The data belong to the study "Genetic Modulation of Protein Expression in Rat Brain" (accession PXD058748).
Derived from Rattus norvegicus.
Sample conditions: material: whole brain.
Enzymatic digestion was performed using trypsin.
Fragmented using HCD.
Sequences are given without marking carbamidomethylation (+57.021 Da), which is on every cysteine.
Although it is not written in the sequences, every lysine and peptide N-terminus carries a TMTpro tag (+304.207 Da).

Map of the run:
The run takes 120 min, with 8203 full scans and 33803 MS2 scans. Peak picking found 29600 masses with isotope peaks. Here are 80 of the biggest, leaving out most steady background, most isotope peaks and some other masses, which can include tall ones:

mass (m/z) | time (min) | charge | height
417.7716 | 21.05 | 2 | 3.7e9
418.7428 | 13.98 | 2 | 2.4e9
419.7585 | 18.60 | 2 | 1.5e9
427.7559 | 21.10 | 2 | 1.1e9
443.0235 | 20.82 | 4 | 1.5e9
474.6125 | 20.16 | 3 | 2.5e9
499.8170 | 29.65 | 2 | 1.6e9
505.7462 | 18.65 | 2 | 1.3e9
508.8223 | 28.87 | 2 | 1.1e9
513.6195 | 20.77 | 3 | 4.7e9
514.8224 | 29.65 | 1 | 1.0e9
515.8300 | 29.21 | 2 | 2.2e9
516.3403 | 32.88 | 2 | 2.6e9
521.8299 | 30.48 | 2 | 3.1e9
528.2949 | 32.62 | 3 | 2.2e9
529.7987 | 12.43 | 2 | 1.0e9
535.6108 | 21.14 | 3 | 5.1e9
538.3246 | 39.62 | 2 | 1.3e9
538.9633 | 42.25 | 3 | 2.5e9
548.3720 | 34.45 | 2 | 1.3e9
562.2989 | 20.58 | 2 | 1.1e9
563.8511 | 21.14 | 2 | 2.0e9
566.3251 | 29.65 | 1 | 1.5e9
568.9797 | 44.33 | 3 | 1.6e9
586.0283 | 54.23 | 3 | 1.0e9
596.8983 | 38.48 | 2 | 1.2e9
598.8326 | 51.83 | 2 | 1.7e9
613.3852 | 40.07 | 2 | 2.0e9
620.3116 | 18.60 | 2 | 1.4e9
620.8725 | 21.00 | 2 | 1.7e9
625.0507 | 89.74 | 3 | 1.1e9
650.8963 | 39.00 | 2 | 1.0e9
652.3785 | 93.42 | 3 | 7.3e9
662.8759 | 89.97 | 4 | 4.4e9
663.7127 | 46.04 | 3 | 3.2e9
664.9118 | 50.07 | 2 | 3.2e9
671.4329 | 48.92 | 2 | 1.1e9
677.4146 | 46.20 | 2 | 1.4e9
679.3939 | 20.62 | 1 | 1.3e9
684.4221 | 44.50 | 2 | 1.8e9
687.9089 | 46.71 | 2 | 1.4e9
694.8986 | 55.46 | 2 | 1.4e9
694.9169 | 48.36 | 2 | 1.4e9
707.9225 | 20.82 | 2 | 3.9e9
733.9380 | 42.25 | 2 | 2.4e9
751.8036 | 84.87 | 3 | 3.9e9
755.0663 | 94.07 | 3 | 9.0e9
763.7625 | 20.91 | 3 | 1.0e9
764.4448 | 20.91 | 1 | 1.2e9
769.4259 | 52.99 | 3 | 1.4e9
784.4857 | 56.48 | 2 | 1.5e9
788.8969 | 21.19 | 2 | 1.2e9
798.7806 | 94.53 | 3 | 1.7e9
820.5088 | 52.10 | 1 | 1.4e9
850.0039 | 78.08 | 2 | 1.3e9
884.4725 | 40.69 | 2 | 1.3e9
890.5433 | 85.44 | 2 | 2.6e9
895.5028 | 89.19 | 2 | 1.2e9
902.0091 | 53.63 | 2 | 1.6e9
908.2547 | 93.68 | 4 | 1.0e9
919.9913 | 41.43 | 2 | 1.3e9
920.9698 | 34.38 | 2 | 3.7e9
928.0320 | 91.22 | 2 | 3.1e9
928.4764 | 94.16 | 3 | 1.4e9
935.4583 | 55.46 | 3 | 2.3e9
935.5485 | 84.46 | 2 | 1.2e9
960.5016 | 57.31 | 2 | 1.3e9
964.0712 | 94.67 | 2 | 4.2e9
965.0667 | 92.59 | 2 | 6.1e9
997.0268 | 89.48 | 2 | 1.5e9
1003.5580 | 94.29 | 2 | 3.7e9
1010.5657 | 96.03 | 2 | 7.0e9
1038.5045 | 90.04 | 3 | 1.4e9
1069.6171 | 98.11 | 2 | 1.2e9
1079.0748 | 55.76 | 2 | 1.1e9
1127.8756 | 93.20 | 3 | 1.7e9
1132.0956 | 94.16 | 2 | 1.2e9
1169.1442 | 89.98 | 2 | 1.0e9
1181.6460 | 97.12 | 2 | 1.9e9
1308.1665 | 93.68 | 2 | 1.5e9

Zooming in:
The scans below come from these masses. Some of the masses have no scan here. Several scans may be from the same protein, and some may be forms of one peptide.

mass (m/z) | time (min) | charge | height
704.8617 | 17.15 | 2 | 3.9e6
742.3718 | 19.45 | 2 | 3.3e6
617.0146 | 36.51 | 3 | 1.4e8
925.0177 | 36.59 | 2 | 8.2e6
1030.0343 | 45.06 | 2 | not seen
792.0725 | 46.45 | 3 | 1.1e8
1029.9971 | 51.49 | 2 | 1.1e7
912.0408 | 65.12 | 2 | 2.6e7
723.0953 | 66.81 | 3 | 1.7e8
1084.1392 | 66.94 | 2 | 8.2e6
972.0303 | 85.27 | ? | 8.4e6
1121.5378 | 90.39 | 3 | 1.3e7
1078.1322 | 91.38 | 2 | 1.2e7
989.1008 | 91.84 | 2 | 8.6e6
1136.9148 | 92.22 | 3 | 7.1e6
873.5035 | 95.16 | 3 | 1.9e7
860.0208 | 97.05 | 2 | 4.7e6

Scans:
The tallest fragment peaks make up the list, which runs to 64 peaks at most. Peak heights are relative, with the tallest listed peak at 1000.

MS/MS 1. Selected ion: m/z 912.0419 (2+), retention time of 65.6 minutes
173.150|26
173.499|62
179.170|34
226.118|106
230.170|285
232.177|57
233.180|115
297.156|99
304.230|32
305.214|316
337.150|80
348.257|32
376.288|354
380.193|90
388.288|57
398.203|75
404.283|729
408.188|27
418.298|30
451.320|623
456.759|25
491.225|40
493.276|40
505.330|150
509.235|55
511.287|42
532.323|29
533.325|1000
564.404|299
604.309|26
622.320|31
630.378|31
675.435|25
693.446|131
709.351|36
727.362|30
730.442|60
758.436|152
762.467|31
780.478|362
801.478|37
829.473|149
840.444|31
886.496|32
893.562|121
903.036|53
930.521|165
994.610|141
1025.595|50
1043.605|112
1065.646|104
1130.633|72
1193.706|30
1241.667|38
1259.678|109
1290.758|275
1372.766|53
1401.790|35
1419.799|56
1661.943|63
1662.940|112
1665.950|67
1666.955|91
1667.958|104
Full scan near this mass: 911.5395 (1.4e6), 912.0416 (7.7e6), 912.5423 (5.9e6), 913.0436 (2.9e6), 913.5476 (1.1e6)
What each peak is: 451.32 -> y_1 +K, 564.40 -> y_2 +I, 693.45 -> y_3 +E, 780.48 -> y_4 +S, 893.56 -> y_5 +I, 994.61 -> y_6 +T, 1065.65 -> y_7 +A, 1193.71 -> y_8 +Q, 1290.76 -> y_9 +P, 1419.80 -> y_10 +E, 404.28 -> b_1 +V, 533.33 -> b_2 +E, 630.38 -> b_3 +P, 758.44 -> b_4 +Q, 829.47 -> b_5 +A, 930.52 -> b_6 +T, 1043.61 -> b_7 +I, 1130.63 -> b_8 +S, 1259.68 -> b_9 +E, 1372.77 -> b_10 +I, 675.44 -> y_3-H2O, 762.47 -> y_4-H2O, 1401.79 -> y_10-H2O, 1025.60 -> b_7-H2O, 1241.67 -> b_9-H2O, 376.29 -> a_1, 505.33 -> a_2, 730.44 -> a_4, 801.48 -> a_5, 903.04 -> p-H2O++, 226.12 -> int. PQ, 297.16 -> int. PQA, 398.20 -> int. PQAT, 511.29 -> int. PQATI, 305.21 -> tag ion
Candidate sequences:
1. VEPQATISEIK - almost certain

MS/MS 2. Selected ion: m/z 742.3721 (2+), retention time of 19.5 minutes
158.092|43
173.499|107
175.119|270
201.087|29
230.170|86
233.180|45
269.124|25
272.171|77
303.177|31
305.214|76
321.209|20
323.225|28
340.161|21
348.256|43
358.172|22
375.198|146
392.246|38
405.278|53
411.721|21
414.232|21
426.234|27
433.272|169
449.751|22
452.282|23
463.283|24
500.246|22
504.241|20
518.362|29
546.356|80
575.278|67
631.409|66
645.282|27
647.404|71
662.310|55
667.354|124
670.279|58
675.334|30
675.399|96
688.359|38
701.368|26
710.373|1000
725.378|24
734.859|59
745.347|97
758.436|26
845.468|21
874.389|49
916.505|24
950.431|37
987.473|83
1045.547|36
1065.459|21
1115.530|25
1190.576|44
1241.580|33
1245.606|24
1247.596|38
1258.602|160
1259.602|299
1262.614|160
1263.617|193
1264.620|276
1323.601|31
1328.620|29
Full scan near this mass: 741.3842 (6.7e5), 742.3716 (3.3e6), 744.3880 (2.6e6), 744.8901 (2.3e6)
What each peak is: 175.12 -> y_1 +R, 375.20 -> y_3 +AE, 504.24 -> y_4 +E, 575.28 -> y_5 +A, 662.31 -> y_6 +S, 433.27 -> b_1 +Q, 546.36 -> b_2 +L, 675.40 -> b_3 +E, 158.09 -> y_1-NH3, 358.17 -> y_3-NH3, 645.28 -> y_6-NH3, 745.35 -> y_7-CH4SO, 874.39 -> y_8-CH4SO, 987.47 -> y_9-CH4SO, 758.44 -> b_4-CH4SO, 845.47 -> b_5-CH4SO, 916.51 -> b_6-CH4SO, 1045.55 -> b_7-CH4SO, 405.28 -> a_1, 518.36 -> a_2, 647.40 -> a_3, 710.37 -> p-CH4SO++, 305.21 -> tag ion
Candidate sequences:
1. QLEM(ox)SAEAER - almost certain

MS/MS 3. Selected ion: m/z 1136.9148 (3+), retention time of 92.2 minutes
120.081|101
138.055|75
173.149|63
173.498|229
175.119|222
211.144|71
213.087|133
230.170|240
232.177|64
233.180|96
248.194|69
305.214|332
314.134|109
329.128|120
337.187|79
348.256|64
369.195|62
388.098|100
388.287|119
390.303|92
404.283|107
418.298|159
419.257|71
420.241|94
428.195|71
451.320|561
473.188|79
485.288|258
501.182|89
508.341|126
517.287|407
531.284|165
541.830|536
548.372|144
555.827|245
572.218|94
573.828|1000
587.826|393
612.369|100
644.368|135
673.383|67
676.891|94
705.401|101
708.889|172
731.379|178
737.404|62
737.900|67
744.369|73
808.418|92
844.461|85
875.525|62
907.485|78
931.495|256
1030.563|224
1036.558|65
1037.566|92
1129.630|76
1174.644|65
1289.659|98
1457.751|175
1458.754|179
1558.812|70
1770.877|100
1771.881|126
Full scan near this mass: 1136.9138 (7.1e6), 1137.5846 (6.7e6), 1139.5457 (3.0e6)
What each peak is: 175.12 -> y_1 +R, 731.38 -> y_7, 844.46 -> y_8 +L, 931.50 -> y_9 +S, 1030.56 -> y_10 +V, 1129.63 -> y_11 +V, 1289.66 -> y_12 +C, 1457.75 -> y_14 +PA, 1558.81 -> y_15 +T, 1770.88 -> y_17 +PD, 808.42 -> b_5, 907.49 -> b_6 +V, 673.38 -> b_4-CH4SO, 1174.64 -> b_9-CH4SO, 305.21 -> tag ion, 1458.75 -> y_14 isotope, 1771.88 -> y_17 isotope
Candidate sequences:
1. M(ox)GVEAVM(ox)ALLEGTPDTPACVVSLSGNQAVR - highly likely

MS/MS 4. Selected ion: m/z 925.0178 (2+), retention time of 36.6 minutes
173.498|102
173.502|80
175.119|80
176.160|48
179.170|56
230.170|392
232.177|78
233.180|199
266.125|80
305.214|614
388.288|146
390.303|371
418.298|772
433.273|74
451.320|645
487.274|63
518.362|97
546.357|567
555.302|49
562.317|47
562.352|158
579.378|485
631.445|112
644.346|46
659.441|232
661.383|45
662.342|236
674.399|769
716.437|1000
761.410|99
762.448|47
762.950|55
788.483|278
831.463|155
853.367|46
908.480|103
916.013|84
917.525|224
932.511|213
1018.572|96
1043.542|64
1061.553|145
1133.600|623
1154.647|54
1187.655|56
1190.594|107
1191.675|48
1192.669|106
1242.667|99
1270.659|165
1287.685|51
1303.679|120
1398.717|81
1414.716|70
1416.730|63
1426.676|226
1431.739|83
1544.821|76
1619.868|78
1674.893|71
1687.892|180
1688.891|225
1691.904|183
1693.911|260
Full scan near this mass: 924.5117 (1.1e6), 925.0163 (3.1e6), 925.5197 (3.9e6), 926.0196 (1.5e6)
What each peak is: 451.32 -> y_1 +K, 579.38 -> y_2 +Q, 716.44 -> y_3 +H, 831.46 -> y_4 +D, 932.51 -> y_5 +T, 1061.55 -> y_6 +E, 1190.59 -> y_7 +E, 1303.68 -> y_8 +L, 1431.74 -> y_9 +Q, 418.30 -> b_1 +L, 546.36 -> b_2 +Q, 659.44 -> b_3 +L, 788.48 -> b_4 +E, 917.53 -> b_5 +E, 1018.57 -> b_6 +T, 1133.60 -> b_7 +D, 1270.66 -> b_8 +H, 1398.72 -> b_9 +Q, 562.35 -> y_2-NH3, 1043.54 -> y_6-H2O, 1414.72 -> y_9-NH3, 390.30 -> a_1, 518.36 -> a_2, 631.45 -> a_3, 1242.67 -> a_8, 916.01 -> p-H2O++, 266.13 -> int. HQ, 305.21 -> tag ion
Candidate sequences:
1. LQLEETDHQK - almost certain

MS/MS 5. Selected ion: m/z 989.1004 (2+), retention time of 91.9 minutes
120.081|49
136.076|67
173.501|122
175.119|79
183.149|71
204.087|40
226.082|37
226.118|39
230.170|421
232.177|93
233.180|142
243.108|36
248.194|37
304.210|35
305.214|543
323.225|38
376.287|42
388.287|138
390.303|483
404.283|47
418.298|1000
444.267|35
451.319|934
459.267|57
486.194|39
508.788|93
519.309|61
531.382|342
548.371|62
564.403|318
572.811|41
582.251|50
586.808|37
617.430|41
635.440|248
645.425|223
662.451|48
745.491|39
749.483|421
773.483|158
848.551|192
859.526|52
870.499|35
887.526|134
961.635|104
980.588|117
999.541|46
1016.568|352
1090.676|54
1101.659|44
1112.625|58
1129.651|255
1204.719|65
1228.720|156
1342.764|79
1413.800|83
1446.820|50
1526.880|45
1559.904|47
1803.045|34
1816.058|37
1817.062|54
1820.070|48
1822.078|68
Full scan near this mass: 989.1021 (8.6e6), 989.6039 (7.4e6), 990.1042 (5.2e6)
What each peak is: 451.32 -> y_1 +K, 564.40 -> y_2 +L, 635.44 -> y_3 +A, 749.48 -> y_4 +N, 848.55 -> y_5 +V, 961.64 -> y_6 +L, 1090.68 -> y_7 +E, 1204.72 -> y_8 +N, 1446.82 -> y_10 +NQ, 1559.90 -> y_11 +L, 418.30 -> b_1 +I, 531.38 -> b_2 +L, 645.43 -> b_3 +N, 773.48 -> b_4 +Q, 887.53 -> b_5 +N, 1016.57 -> b_6 +E, 1129.65 -> b_7 +L, 1228.72 -> b_8 +V, 1342.76 -> b_9 +N, 1413.80 -> b_10 +A, 1526.88 -> b_11 +L, 870.50 -> b_5-NH3, 999.54 -> b_6-NH3, 1112.63 -> b_7-NH3, 390.30 -> a_1, 617.43 -> a_3, 745.49 -> a_4, 859.53 -> a_5, 1101.66 -> a_7, 980.59 -> p-NH3++, 243.11 -> int. NQ, 486.19 -> int. NQNE, 305.21 -> tag ion
Candidate sequences:
1. ILNQNELVNALK - almost certain

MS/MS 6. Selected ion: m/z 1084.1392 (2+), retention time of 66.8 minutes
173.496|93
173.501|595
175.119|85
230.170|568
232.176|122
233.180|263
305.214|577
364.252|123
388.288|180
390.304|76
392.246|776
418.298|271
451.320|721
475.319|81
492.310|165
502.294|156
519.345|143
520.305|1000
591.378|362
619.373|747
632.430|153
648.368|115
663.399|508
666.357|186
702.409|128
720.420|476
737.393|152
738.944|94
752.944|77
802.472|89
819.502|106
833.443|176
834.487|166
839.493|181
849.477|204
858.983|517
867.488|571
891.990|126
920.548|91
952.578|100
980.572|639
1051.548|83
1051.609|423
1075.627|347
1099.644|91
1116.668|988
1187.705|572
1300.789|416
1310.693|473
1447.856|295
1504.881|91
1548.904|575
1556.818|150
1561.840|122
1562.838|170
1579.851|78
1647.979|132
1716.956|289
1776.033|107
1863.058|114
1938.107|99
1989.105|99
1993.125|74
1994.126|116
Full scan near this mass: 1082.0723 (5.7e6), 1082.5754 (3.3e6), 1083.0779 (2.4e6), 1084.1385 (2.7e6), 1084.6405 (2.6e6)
What each peak is: 451.32 -> y_1 +K, 663.40 -> y_3 +PD, 819.50 -> y_4 +R, 920.55 -> y_5 +T, 1116.67 -> y_7 +PV, 1187.71 -> y_8 +A, 1300.79 -> y_9 +L, 1447.86 -> y_10 +F, 1548.90 -> y_11 +T, 1647.98 -> y_12 +V, 1776.03 -> y_13 +Q, 392.25 -> b_1 +S, 520.31 -> b_2 +Q, 619.37 -> b_3 +V, 720.42 -> b_4 +T, 867.49 -> b_5 +F, 980.57 -> b_6 +L, 1051.61 -> b_7 +A, 1504.88 -> b_11, 752.94 -> b_11++, 1716.96 -> b_13 +PD, 858.98 -> b_13++, 802.47 -> y_4-NH3, 1099.64 -> y_7-NH3, 502.29 -> b_2-H2O, 702.41 -> b_4-H2O, 849.48 -> b_5-H2O, 364.25 -> a_1, 492.31 -> a_2, 591.38 -> a_3, 839.49 -> a_5, 952.58 -> a_6, 1075.63 -> p-NH3++, 666.36 -> int. PVTRPD, 305.21 -> tag ion
Candidate sequences:
1. SQVTFLAPVTRPDK - almost certain

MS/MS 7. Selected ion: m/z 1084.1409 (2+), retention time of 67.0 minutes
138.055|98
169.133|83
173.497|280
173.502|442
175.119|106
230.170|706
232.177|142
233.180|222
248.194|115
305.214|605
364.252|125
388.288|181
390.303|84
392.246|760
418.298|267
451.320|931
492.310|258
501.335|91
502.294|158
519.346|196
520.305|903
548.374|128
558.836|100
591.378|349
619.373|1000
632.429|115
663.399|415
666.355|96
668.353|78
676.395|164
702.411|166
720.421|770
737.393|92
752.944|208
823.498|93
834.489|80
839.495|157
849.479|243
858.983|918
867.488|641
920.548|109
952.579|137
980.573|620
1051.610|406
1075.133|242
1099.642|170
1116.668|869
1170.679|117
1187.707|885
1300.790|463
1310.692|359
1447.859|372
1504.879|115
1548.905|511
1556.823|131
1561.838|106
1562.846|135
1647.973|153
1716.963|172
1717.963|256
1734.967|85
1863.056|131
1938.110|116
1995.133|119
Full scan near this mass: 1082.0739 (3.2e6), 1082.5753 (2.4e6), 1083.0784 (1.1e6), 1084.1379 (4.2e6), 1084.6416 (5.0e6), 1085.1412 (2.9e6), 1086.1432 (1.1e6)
Same precursor as scan 6 and at about the same time. The peaks in common include scan 6's y_3, y_5, y_7, y_8, y_9, y_10, y_11 and y_12.
What each peak is: 451.32 -> y_1 +K, 663.40 -> y_3 +PD, 920.55 -> y_5 +TR, 1116.67 -> y_7 +PV, 558.84 -> y_7++, 1187.71 -> y_8 +A, 1300.79 -> y_9 +L, 1447.86 -> y_10 +F, 1548.91 -> y_11 +T, 1647.97 -> y_12 +V, 392.25 -> b_1 +S, 520.31 -> b_2 +Q, 619.37 -> b_3 +V, 720.42 -> b_4 +T, 867.49 -> b_5 +F, 980.57 -> b_6 +L, 1051.61 -> b_7 +A, 1504.88 -> b_11, 752.94 -> b_11++, 1716.96 -> b_13 +PD, 858.98 -> b_13++, 1099.64 -> y_7-NH3, 1170.68 -> y_8-NH3, 502.29 -> b_2-H2O, 702.41 -> b_4-H2O, 849.48 -> b_5-H2O, 364.25 -> a_1, 492.31 -> a_2, 591.38 -> a_3, 839.50 -> a_5, 952.58 -> a_6, 1075.13 -> p-H2O++, 666.36 -> int. PVTRPD, 305.21 -> tag ion, 1717.96 -> b_13 isotope
Candidate sequences:
1. SQVTFLAPVTRPDK - almost certain

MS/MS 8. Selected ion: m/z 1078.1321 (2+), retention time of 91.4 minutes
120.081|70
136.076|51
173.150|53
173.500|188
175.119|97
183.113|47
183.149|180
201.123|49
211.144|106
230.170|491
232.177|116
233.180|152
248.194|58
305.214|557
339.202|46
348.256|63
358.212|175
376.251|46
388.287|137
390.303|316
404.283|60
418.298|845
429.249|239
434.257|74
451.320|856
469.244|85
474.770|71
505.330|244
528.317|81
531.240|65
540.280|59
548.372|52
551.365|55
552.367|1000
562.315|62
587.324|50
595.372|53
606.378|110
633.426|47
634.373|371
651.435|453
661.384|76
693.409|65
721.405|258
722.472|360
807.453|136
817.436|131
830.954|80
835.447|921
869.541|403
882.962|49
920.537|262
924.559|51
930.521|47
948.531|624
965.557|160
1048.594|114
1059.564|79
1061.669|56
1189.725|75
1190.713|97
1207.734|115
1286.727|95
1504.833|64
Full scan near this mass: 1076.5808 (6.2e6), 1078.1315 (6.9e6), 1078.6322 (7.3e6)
What each peak is: 451.32 -> y_1 +K, 552.37 -> y_2 +T, 651.44 -> y_3 +V, 722.47 -> y_4 +A, 869.54 -> y_5 +F, 1207.73 -> y_8 +QPI, 418.30 -> b_1 +L, 505.33 -> b_2 +S, 634.37 -> b_3 +E, 721.41 -> b_4 +S, 835.45 -> b_5 +N, 948.53 -> b_6 +I, 1286.73 -> b_9 +QPI, 1504.83 -> b_11 +FA, 633.43 -> y_3-H2O, 1061.67 -> y_7-H2O, 1189.73 -> y_8-H2O, 1190.71 -> y_8-NH3, 595.37 -> y_8-H2O++, 817.44 -> b_5-H2O, 930.52 -> b_6-H2O, 1059.56 -> b_7-NH3, 390.30 -> a_1, 606.38 -> a_3, 693.41 -> a_4, 807.45 -> a_5, 920.54 -> a_6, 183.11 -> int. VT-H2O, 183.15 -> int. PI-CO, 201.12 -> int. VT, 211.14 -> int. PI, 339.20 -> int. IQP, 358.21 -> int. PIF, 429.25 -> int. PIFA, 528.32 -> int. PIFAV, 120.08 -> imm(F), 305.21 -> tag ion
Candidate sequences:
1. LSESNIQPIFAVTK - almost certain

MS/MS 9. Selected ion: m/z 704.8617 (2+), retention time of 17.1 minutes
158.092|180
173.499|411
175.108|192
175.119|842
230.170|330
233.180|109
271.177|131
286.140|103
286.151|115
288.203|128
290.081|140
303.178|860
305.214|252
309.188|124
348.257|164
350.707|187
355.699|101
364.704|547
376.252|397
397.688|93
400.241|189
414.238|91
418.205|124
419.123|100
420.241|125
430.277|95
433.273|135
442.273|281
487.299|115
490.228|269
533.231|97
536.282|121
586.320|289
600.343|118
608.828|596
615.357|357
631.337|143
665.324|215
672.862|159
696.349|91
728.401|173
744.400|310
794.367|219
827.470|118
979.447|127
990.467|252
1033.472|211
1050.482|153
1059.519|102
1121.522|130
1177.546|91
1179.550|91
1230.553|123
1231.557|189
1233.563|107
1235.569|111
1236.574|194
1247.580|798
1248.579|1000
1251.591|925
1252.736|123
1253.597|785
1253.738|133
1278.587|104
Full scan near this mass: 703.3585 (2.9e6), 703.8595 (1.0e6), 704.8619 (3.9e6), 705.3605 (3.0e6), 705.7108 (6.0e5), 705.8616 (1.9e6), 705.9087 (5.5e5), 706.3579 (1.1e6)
What each peak is: 175.12 -> y_1 +R, 288.20 -> y_2 +L, 430.28 -> y_4 +AA, 487.30 -> y_5 +G, 615.36 -> y_6 +Q, 744.40 -> y_7 +E, 1033.47 -> y_9 +CE, 376.25 -> b_1 +A, 536.28 -> b_2 +C, 665.32 -> b_3 +E, 794.37 -> b_4 +E, 979.45 -> b_6 +QG, 1050.48 -> b_7 +A, 1121.52 -> b_8 +A, 158.09 -> y_1-NH3, 271.18 -> y_2-NH3, 348.26 -> a_1, 696.35 -> p-NH3++, 419.12 -> int. CEE, 305.21 -> tag ion
Candidate sequences:
1. ACEEQGAALR - almost certain

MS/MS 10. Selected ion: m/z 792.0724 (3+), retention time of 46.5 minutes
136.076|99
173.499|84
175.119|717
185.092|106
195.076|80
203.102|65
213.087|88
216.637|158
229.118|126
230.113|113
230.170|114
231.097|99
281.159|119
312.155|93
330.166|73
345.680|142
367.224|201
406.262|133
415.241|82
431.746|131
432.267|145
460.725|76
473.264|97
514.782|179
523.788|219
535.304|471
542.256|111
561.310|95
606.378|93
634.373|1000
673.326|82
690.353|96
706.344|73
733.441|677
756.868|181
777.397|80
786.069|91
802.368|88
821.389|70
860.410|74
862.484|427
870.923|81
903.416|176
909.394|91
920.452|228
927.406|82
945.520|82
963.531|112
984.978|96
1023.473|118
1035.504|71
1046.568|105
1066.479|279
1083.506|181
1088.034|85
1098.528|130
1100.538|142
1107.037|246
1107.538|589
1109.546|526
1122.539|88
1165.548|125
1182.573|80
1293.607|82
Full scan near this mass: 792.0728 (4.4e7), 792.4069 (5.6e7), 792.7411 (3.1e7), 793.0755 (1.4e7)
What each peak is: 175.12 -> y_1 +R, 432.27 -> y_3 +TR, 216.64 -> y_3++, 561.31 -> y_4 +E, 281.16 -> y_4++, 690.35 -> y_5 +E, 345.68 -> y_5++, 460.73 -> y_7++ +TE, 1083.51 -> y_8 +Y, 542.26 -> y_8++, 1182.57 -> y_9 +V, 706.34 -> y_11++ +TQ, 756.87 -> y_12++ +T, 821.39 -> y_13++ +E, 870.92 -> y_14++ +V, 984.98 -> y_16++ +EV, 406.26 -> b_1 +T, 535.30 -> b_2 +E, 634.37 -> b_3 +V, 733.44 -> b_4 +V, 862.48 -> b_5 +E, 963.53 -> b_6 +T, 415.24 -> y_3-NH3, 673.33 -> y_5-NH3, 802.37 -> y_6-NH3, 903.42 -> y_7-NH3, 1066.48 -> y_8-NH3, 1165.55 -> y_9-NH3, 1293.61 -> y_10-NH3, 945.52 -> b_6-H2O, 1046.57 -> b_7-H2O, 606.38 -> a_3, 786.07 -> p-H2O+++, 185.09 -> int. TT-H2O, 203.10 -> int. TT, 213.09 -> int. ET-H2O, 229.12 -> int. EV, 230.11 -> int. TQ, 231.10 -> int. ET, 312.16 -> int. VET-H2O, 330.17 -> int. VET, 136.08 -> imm(Y)
Candidate sequences:
1. TEVVETTQVYTEEETRR - almost certain

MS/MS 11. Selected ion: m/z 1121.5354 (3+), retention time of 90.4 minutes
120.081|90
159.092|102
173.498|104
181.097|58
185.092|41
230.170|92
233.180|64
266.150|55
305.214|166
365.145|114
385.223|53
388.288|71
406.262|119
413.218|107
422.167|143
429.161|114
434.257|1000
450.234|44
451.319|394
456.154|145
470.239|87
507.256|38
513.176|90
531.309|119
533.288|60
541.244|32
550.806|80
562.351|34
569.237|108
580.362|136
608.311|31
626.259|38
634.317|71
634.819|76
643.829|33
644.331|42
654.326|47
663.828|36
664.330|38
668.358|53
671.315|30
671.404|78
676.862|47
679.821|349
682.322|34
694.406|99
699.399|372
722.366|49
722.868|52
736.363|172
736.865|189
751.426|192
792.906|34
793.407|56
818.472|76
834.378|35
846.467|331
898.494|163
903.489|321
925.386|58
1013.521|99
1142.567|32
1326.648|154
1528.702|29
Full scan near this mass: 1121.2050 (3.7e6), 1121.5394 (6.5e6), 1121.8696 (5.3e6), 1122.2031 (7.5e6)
What each peak is: 451.32 -> y_1 +K, 580.36 -> y_2 +E, 694.41 -> y_3 +N, 751.43 -> y_4 +G, 898.49 -> y_5 +F, 1013.52 -> y_6 +D, 1142.57 -> y_7 +E, 1326.65 -> y_9 +PS, 663.83 -> y_9++, 1528.70 -> y_11 +SD, 434.26 -> b_1 +E, 531.31 -> b_2 +P, 699.40 -> b_4 +PA, 846.47 -> b_5 +F, 903.49 -> b_6 +G, 562.35 -> y_2-H2O, 406.26 -> a_1, 671.40 -> a_4, 818.47 -> a_5, 185.09 -> int. PS, 266.15 -> int. PPA, 413.22 -> int. PPAF, 429.16 -> int. DPSE, 470.24 -> int. PPAFG, 120.08 -> imm(F), 159.09 -> imm(W), 305.21 -> tag ion, 664.33 -> y_9++ isotope
Candidate sequences:
1. EPPAFGPM(ox)CDLLWSDPSEDFGNEK - almost certain

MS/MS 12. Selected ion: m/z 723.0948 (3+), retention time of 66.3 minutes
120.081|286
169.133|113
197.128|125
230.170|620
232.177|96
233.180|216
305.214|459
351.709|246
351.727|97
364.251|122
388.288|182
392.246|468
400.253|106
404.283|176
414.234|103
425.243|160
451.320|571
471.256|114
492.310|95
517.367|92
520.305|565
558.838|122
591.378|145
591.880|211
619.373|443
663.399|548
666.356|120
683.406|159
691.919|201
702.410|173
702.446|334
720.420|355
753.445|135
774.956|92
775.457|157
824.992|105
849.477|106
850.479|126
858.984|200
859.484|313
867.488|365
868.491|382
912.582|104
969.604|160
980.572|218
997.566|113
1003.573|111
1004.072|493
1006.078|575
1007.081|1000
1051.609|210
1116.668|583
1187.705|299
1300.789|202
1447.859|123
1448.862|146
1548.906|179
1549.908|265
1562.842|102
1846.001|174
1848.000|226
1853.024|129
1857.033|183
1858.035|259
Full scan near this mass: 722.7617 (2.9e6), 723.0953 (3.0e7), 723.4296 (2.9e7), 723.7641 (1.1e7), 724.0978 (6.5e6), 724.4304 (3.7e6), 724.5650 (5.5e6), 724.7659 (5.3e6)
The same neutral mass as scan 6, in a different charge state and at about the same time. Recurring here: that scan's b_13++, y_1, y_3, y_7, y_8, y_9, y_10 and y_11.
What each peak is: 451.32 -> y_1 +K, 663.40 -> y_3 +PD, 1116.67 -> y_7, 558.84 -> y_7++, 1187.71 -> y_8 +A, 1300.79 -> y_9 +L, 1447.86 -> y_10 +F, 1548.91 -> y_11 +T, 774.96 -> y_11++, 392.25 -> b_1 +S, 520.31 -> b_2 +Q, 619.37 -> b_3 +V, 720.42 -> b_4 +T, 867.49 -> b_5 +F, 980.57 -> b_6 +L, 1051.61 -> b_7 +A, 858.98 -> b_13++, 702.41 -> b_4-H2O, 849.48 -> b_5-H2O, 364.25 -> a_1, 492.31 -> a_2, 591.38 -> a_3, 169.13 -> int. PV-CO, 197.13 -> int. PV, 666.36 -> int. PVTRPD, 120.08 -> imm(F), 305.21 -> tag ion, 775.46 -> y_11++ isotope, 859.48 -> b_13++ isotope, 868.49 -> b_5 isotope, 1448.86 -> y_10 isotope, 1549.91 -> y_11 isotope
Candidate sequences:
1. SQVTFLAPVTRPDK - almost certain

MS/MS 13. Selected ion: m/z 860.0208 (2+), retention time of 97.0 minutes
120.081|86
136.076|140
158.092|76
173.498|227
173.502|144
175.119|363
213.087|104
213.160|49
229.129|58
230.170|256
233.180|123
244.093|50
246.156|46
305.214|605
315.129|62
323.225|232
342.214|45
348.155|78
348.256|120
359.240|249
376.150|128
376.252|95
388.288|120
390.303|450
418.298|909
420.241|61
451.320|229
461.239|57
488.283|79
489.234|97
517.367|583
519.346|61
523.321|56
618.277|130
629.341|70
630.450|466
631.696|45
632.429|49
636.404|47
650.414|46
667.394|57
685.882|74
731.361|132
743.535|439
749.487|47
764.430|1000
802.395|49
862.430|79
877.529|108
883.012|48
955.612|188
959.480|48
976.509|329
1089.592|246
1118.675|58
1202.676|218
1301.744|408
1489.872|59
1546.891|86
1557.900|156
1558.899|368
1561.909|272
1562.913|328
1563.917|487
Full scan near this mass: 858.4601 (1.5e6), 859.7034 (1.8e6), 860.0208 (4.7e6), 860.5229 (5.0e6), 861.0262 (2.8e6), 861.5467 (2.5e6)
What each peak is: 175.12 -> y_1 +R, 246.16 -> y_2 +A, 359.24 -> y_3 +I, 488.28 -> y_4 +E, 764.43 -> y_6 +YL, 976.51 -> y_8 +PD, 1089.59 -> y_9 +L, 1202.68 -> y_10 +I, 1301.74 -> y_11 +V, 418.30 -> b_1 +I, 517.37 -> b_2 +V, 630.45 -> b_3 +I, 743.54 -> b_4 +L, 955.61 -> b_6 +PD, 1118.68 -> b_7 +Y, 158.09 -> y_1-NH3, 229.13 -> y_2-NH3, 342.21 -> y_3-NH3, 862.43 -> y_7-NH3, 959.48 -> y_8-NH3, 390.30 -> a_1, 213.09 -> int. PD, 213.16 -> int. VI, 376.15 -> int. PDY, 489.23 -> int. LPDY, 618.28 -> int. PDYLE, 731.36 -> int. PDYLEI, 136.08 -> imm(Y), 305.21 -> tag ion
Candidate sequences:
1. IVILPDYLEIAR - almost certain

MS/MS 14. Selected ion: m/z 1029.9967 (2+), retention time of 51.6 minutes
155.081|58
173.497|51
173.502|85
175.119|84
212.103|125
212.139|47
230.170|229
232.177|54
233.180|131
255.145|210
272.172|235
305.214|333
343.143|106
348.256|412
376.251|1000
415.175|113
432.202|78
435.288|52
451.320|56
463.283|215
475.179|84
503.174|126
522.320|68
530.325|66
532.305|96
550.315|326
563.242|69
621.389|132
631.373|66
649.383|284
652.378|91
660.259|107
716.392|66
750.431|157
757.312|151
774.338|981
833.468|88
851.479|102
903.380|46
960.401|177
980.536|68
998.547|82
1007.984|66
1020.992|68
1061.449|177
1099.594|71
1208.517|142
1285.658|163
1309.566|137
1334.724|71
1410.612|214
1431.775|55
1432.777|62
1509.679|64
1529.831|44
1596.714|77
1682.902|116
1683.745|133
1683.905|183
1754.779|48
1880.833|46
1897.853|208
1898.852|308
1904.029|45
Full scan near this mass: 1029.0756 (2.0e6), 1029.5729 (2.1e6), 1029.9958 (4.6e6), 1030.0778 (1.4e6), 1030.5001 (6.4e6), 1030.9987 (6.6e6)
What each peak is: 175.12 -> y_1 +R, 272.17 -> y_2 +P, 432.20 -> y_3 +C, 563.24 -> y_4 +M, 774.34 -> y_6 +PN, 903.38 -> y_7 +E, 960.40 -> y_8 +G, 1061.45 -> y_9 +T, 1208.52 -> y_10 +F, 1309.57 -> y_11 +T, 1410.61 -> y_12 +T, 1509.68 -> y_13 +V, 1596.71 -> y_14 +S, 1683.75 -> y_15 +S, 376.25 -> b_1 +A, 463.28 -> b_2 +S, 550.32 -> b_3 +S, 649.38 -> b_4 +V, 750.43 -> b_5 +T, 851.48 -> b_6 +T, 998.55 -> b_7 +F, 1099.59 -> b_8 +T, 1285.66 -> b_10 +GE, 255.15 -> y_2-NH3, 415.18 -> y_3-NH3, 660.26 -> y_5-NH3, 757.31 -> y_6-NH3, 532.31 -> b_3-H2O, 631.37 -> b_4-H2O, 833.47 -> b_6-H2O, 980.54 -> b_7-H2O, 348.26 -> a_1, 435.29 -> a_2, 522.32 -> a_3, 621.39 -> a_4, 1020.99 -> p-H2O++, 212.10 -> int. PN, 343.14 -> int. PNM, 503.17 -> int. PNMC, 305.21 -> tag ion
Candidate sequences:
1. ASSVTTFTGEPNMCPR - almost certain

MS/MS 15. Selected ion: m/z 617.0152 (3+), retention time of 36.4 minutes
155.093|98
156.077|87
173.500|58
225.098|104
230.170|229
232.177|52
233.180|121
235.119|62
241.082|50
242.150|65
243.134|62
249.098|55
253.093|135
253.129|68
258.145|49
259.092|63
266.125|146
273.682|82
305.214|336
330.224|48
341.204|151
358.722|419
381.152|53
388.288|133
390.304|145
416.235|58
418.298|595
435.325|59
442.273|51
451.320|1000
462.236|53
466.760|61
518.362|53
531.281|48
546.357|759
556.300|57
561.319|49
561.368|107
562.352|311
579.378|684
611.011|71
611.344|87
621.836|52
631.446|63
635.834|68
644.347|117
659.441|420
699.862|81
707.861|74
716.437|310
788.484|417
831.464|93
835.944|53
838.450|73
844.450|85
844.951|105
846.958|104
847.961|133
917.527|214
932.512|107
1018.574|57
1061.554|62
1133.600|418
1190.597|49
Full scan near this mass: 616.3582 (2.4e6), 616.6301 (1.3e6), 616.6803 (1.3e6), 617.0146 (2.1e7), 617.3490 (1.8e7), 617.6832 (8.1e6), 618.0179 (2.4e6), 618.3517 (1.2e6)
The same neutral mass as scan 4, at another charge and at about the same time. Shared peaks include scan 4's b_7, y_1, y_2, y_3, y_4, y_5, y_6 and y_7.
What each peak is: 451.32 -> y_1 +K, 579.38 -> y_2 +Q, 716.44 -> y_3 +H, 358.72 -> y_3++, 831.46 -> y_4 +D, 416.24 -> y_4++, 932.51 -> y_5 +T, 466.76 -> y_5++, 1061.55 -> y_6 +E, 531.28 -> y_6++, 1190.60 -> y_7 +E, 418.30 -> b_1 +L, 546.36 -> b_2 +Q, 659.44 -> b_3 +L, 788.48 -> b_4 +E, 917.53 -> b_5 +E, 1018.57 -> b_6 +T, 1133.60 -> b_7 +D, 635.83 -> b_8++ +H, 699.86 -> b_9++ +Q, 561.37 -> y_2-H2O, 562.35 -> y_2-NH3, 707.86 -> y_9-NH3++, 390.30 -> a_1, 518.36 -> a_2, 631.45 -> a_3, 611.01 -> p-H2O+++, 611.34 -> p-NH3+++, 225.10 -> int. DH-CO, 241.08 -> int. EE-H2O, 242.15 -> int. QL, 243.13 -> int. LE, 253.09 -> int. DH, 259.09 -> int. EE, 266.13 -> int. HQ, 381.15 -> int. DHQ, 305.21 -> tag ion
Candidate sequences:
1. LQLEETDHQK - almost certain

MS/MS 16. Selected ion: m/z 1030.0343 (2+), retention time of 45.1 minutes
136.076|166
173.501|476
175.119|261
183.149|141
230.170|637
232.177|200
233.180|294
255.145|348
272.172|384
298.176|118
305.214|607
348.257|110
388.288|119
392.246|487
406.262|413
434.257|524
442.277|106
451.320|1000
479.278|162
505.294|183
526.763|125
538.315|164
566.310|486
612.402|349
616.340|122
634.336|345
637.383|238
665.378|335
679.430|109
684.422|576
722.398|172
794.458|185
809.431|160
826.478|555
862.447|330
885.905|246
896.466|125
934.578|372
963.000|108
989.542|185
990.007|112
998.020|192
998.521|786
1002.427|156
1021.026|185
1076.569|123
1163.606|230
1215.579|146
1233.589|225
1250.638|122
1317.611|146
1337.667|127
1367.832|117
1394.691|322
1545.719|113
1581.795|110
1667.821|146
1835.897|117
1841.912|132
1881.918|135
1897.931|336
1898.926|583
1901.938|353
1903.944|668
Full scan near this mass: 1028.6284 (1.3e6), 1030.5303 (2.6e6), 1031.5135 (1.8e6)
What each peak is: 175.12 -> y_1 +R, 272.17 -> y_2 +P, 442.28 -> y_4 +AV, 616.34 -> y_6 +SS, 826.48 -> y_8 +PI, 989.54 -> y_9 +Y, 1076.57 -> y_10 +S, 1163.61 -> y_11 +S, 1250.64 -> y_12 +S, 1337.67 -> y_13 +S, 1394.69 -> y_14 +G, 1667.82 -> y_17 +SSV, 392.25 -> b_1 +S, 479.28 -> b_2 +S, 566.31 -> b_3 +S, 665.38 -> b_4 +V, 722.40 -> b_5 +G, 809.43 -> b_6 +S, 896.47 -> b_7 +S, 1233.59 -> b_10 +SSY, 255.15 -> y_2-NH3, 1215.58 -> b_10-H2O, 538.32 -> a_3, 637.38 -> a_4, 1021.03 -> p-H2O++, 298.18 -> int. PIS, 136.08 -> imm(Y), 305.21 -> tag ion
Candidate sequences:
1. SSSVGSSSSYPISSAVPR - almost certain

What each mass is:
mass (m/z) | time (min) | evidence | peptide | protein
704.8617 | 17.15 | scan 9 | ACEEQGAALR | Eml2
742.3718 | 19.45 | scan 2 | QLEM(ox)SAEAER | Plec
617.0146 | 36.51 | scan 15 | LQLEETDHQK | Plec
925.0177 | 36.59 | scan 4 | LQLEETDHQK | Plec
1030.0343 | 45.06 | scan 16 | SSSVGSSSSYPISSAVPR | Plec
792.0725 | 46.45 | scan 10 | TEVVETTQVYTEEETRR | Plec
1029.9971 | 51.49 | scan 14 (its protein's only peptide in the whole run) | ASSVTTFTGEPNMCPR | Crip2 (rests on one peptide)
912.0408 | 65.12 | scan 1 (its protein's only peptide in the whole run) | VEPQATISEIK | Tecr (rests on one peptide)
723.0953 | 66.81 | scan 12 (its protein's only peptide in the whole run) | SQVTFLAPVTRPDK | Fahd2a (rests on one peptide)
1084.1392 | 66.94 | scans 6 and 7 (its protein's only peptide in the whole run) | SQVTFLAPVTRPDK | Fahd2a (rests on one peptide)
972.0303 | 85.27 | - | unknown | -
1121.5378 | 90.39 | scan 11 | EPPAFGPM(ox)CDLLWSDPSEDFGNEK | Ppp3cb
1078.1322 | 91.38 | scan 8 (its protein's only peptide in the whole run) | LSESNIQPIFAVTK | Itgb2 (rests on one peptide)
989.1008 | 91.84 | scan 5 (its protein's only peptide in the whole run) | ILNQNELVNALK | Eogt (rests on one peptide)
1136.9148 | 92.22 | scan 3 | M(ox)GVEAVM(ox)ALLEGTPDTPACVVSLSGNQAVR | Pfkm
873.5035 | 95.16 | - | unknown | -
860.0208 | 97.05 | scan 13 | IVILPDYLEIAR | Usp5

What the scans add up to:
- Scans 2, 4, 10, 15 and 16: 4 peptides of Plectin (Plec, P30427). These scans cover residues 2333-2342, 2515-2524, 3689-3705 and 4387-4404 of its 4687 residues.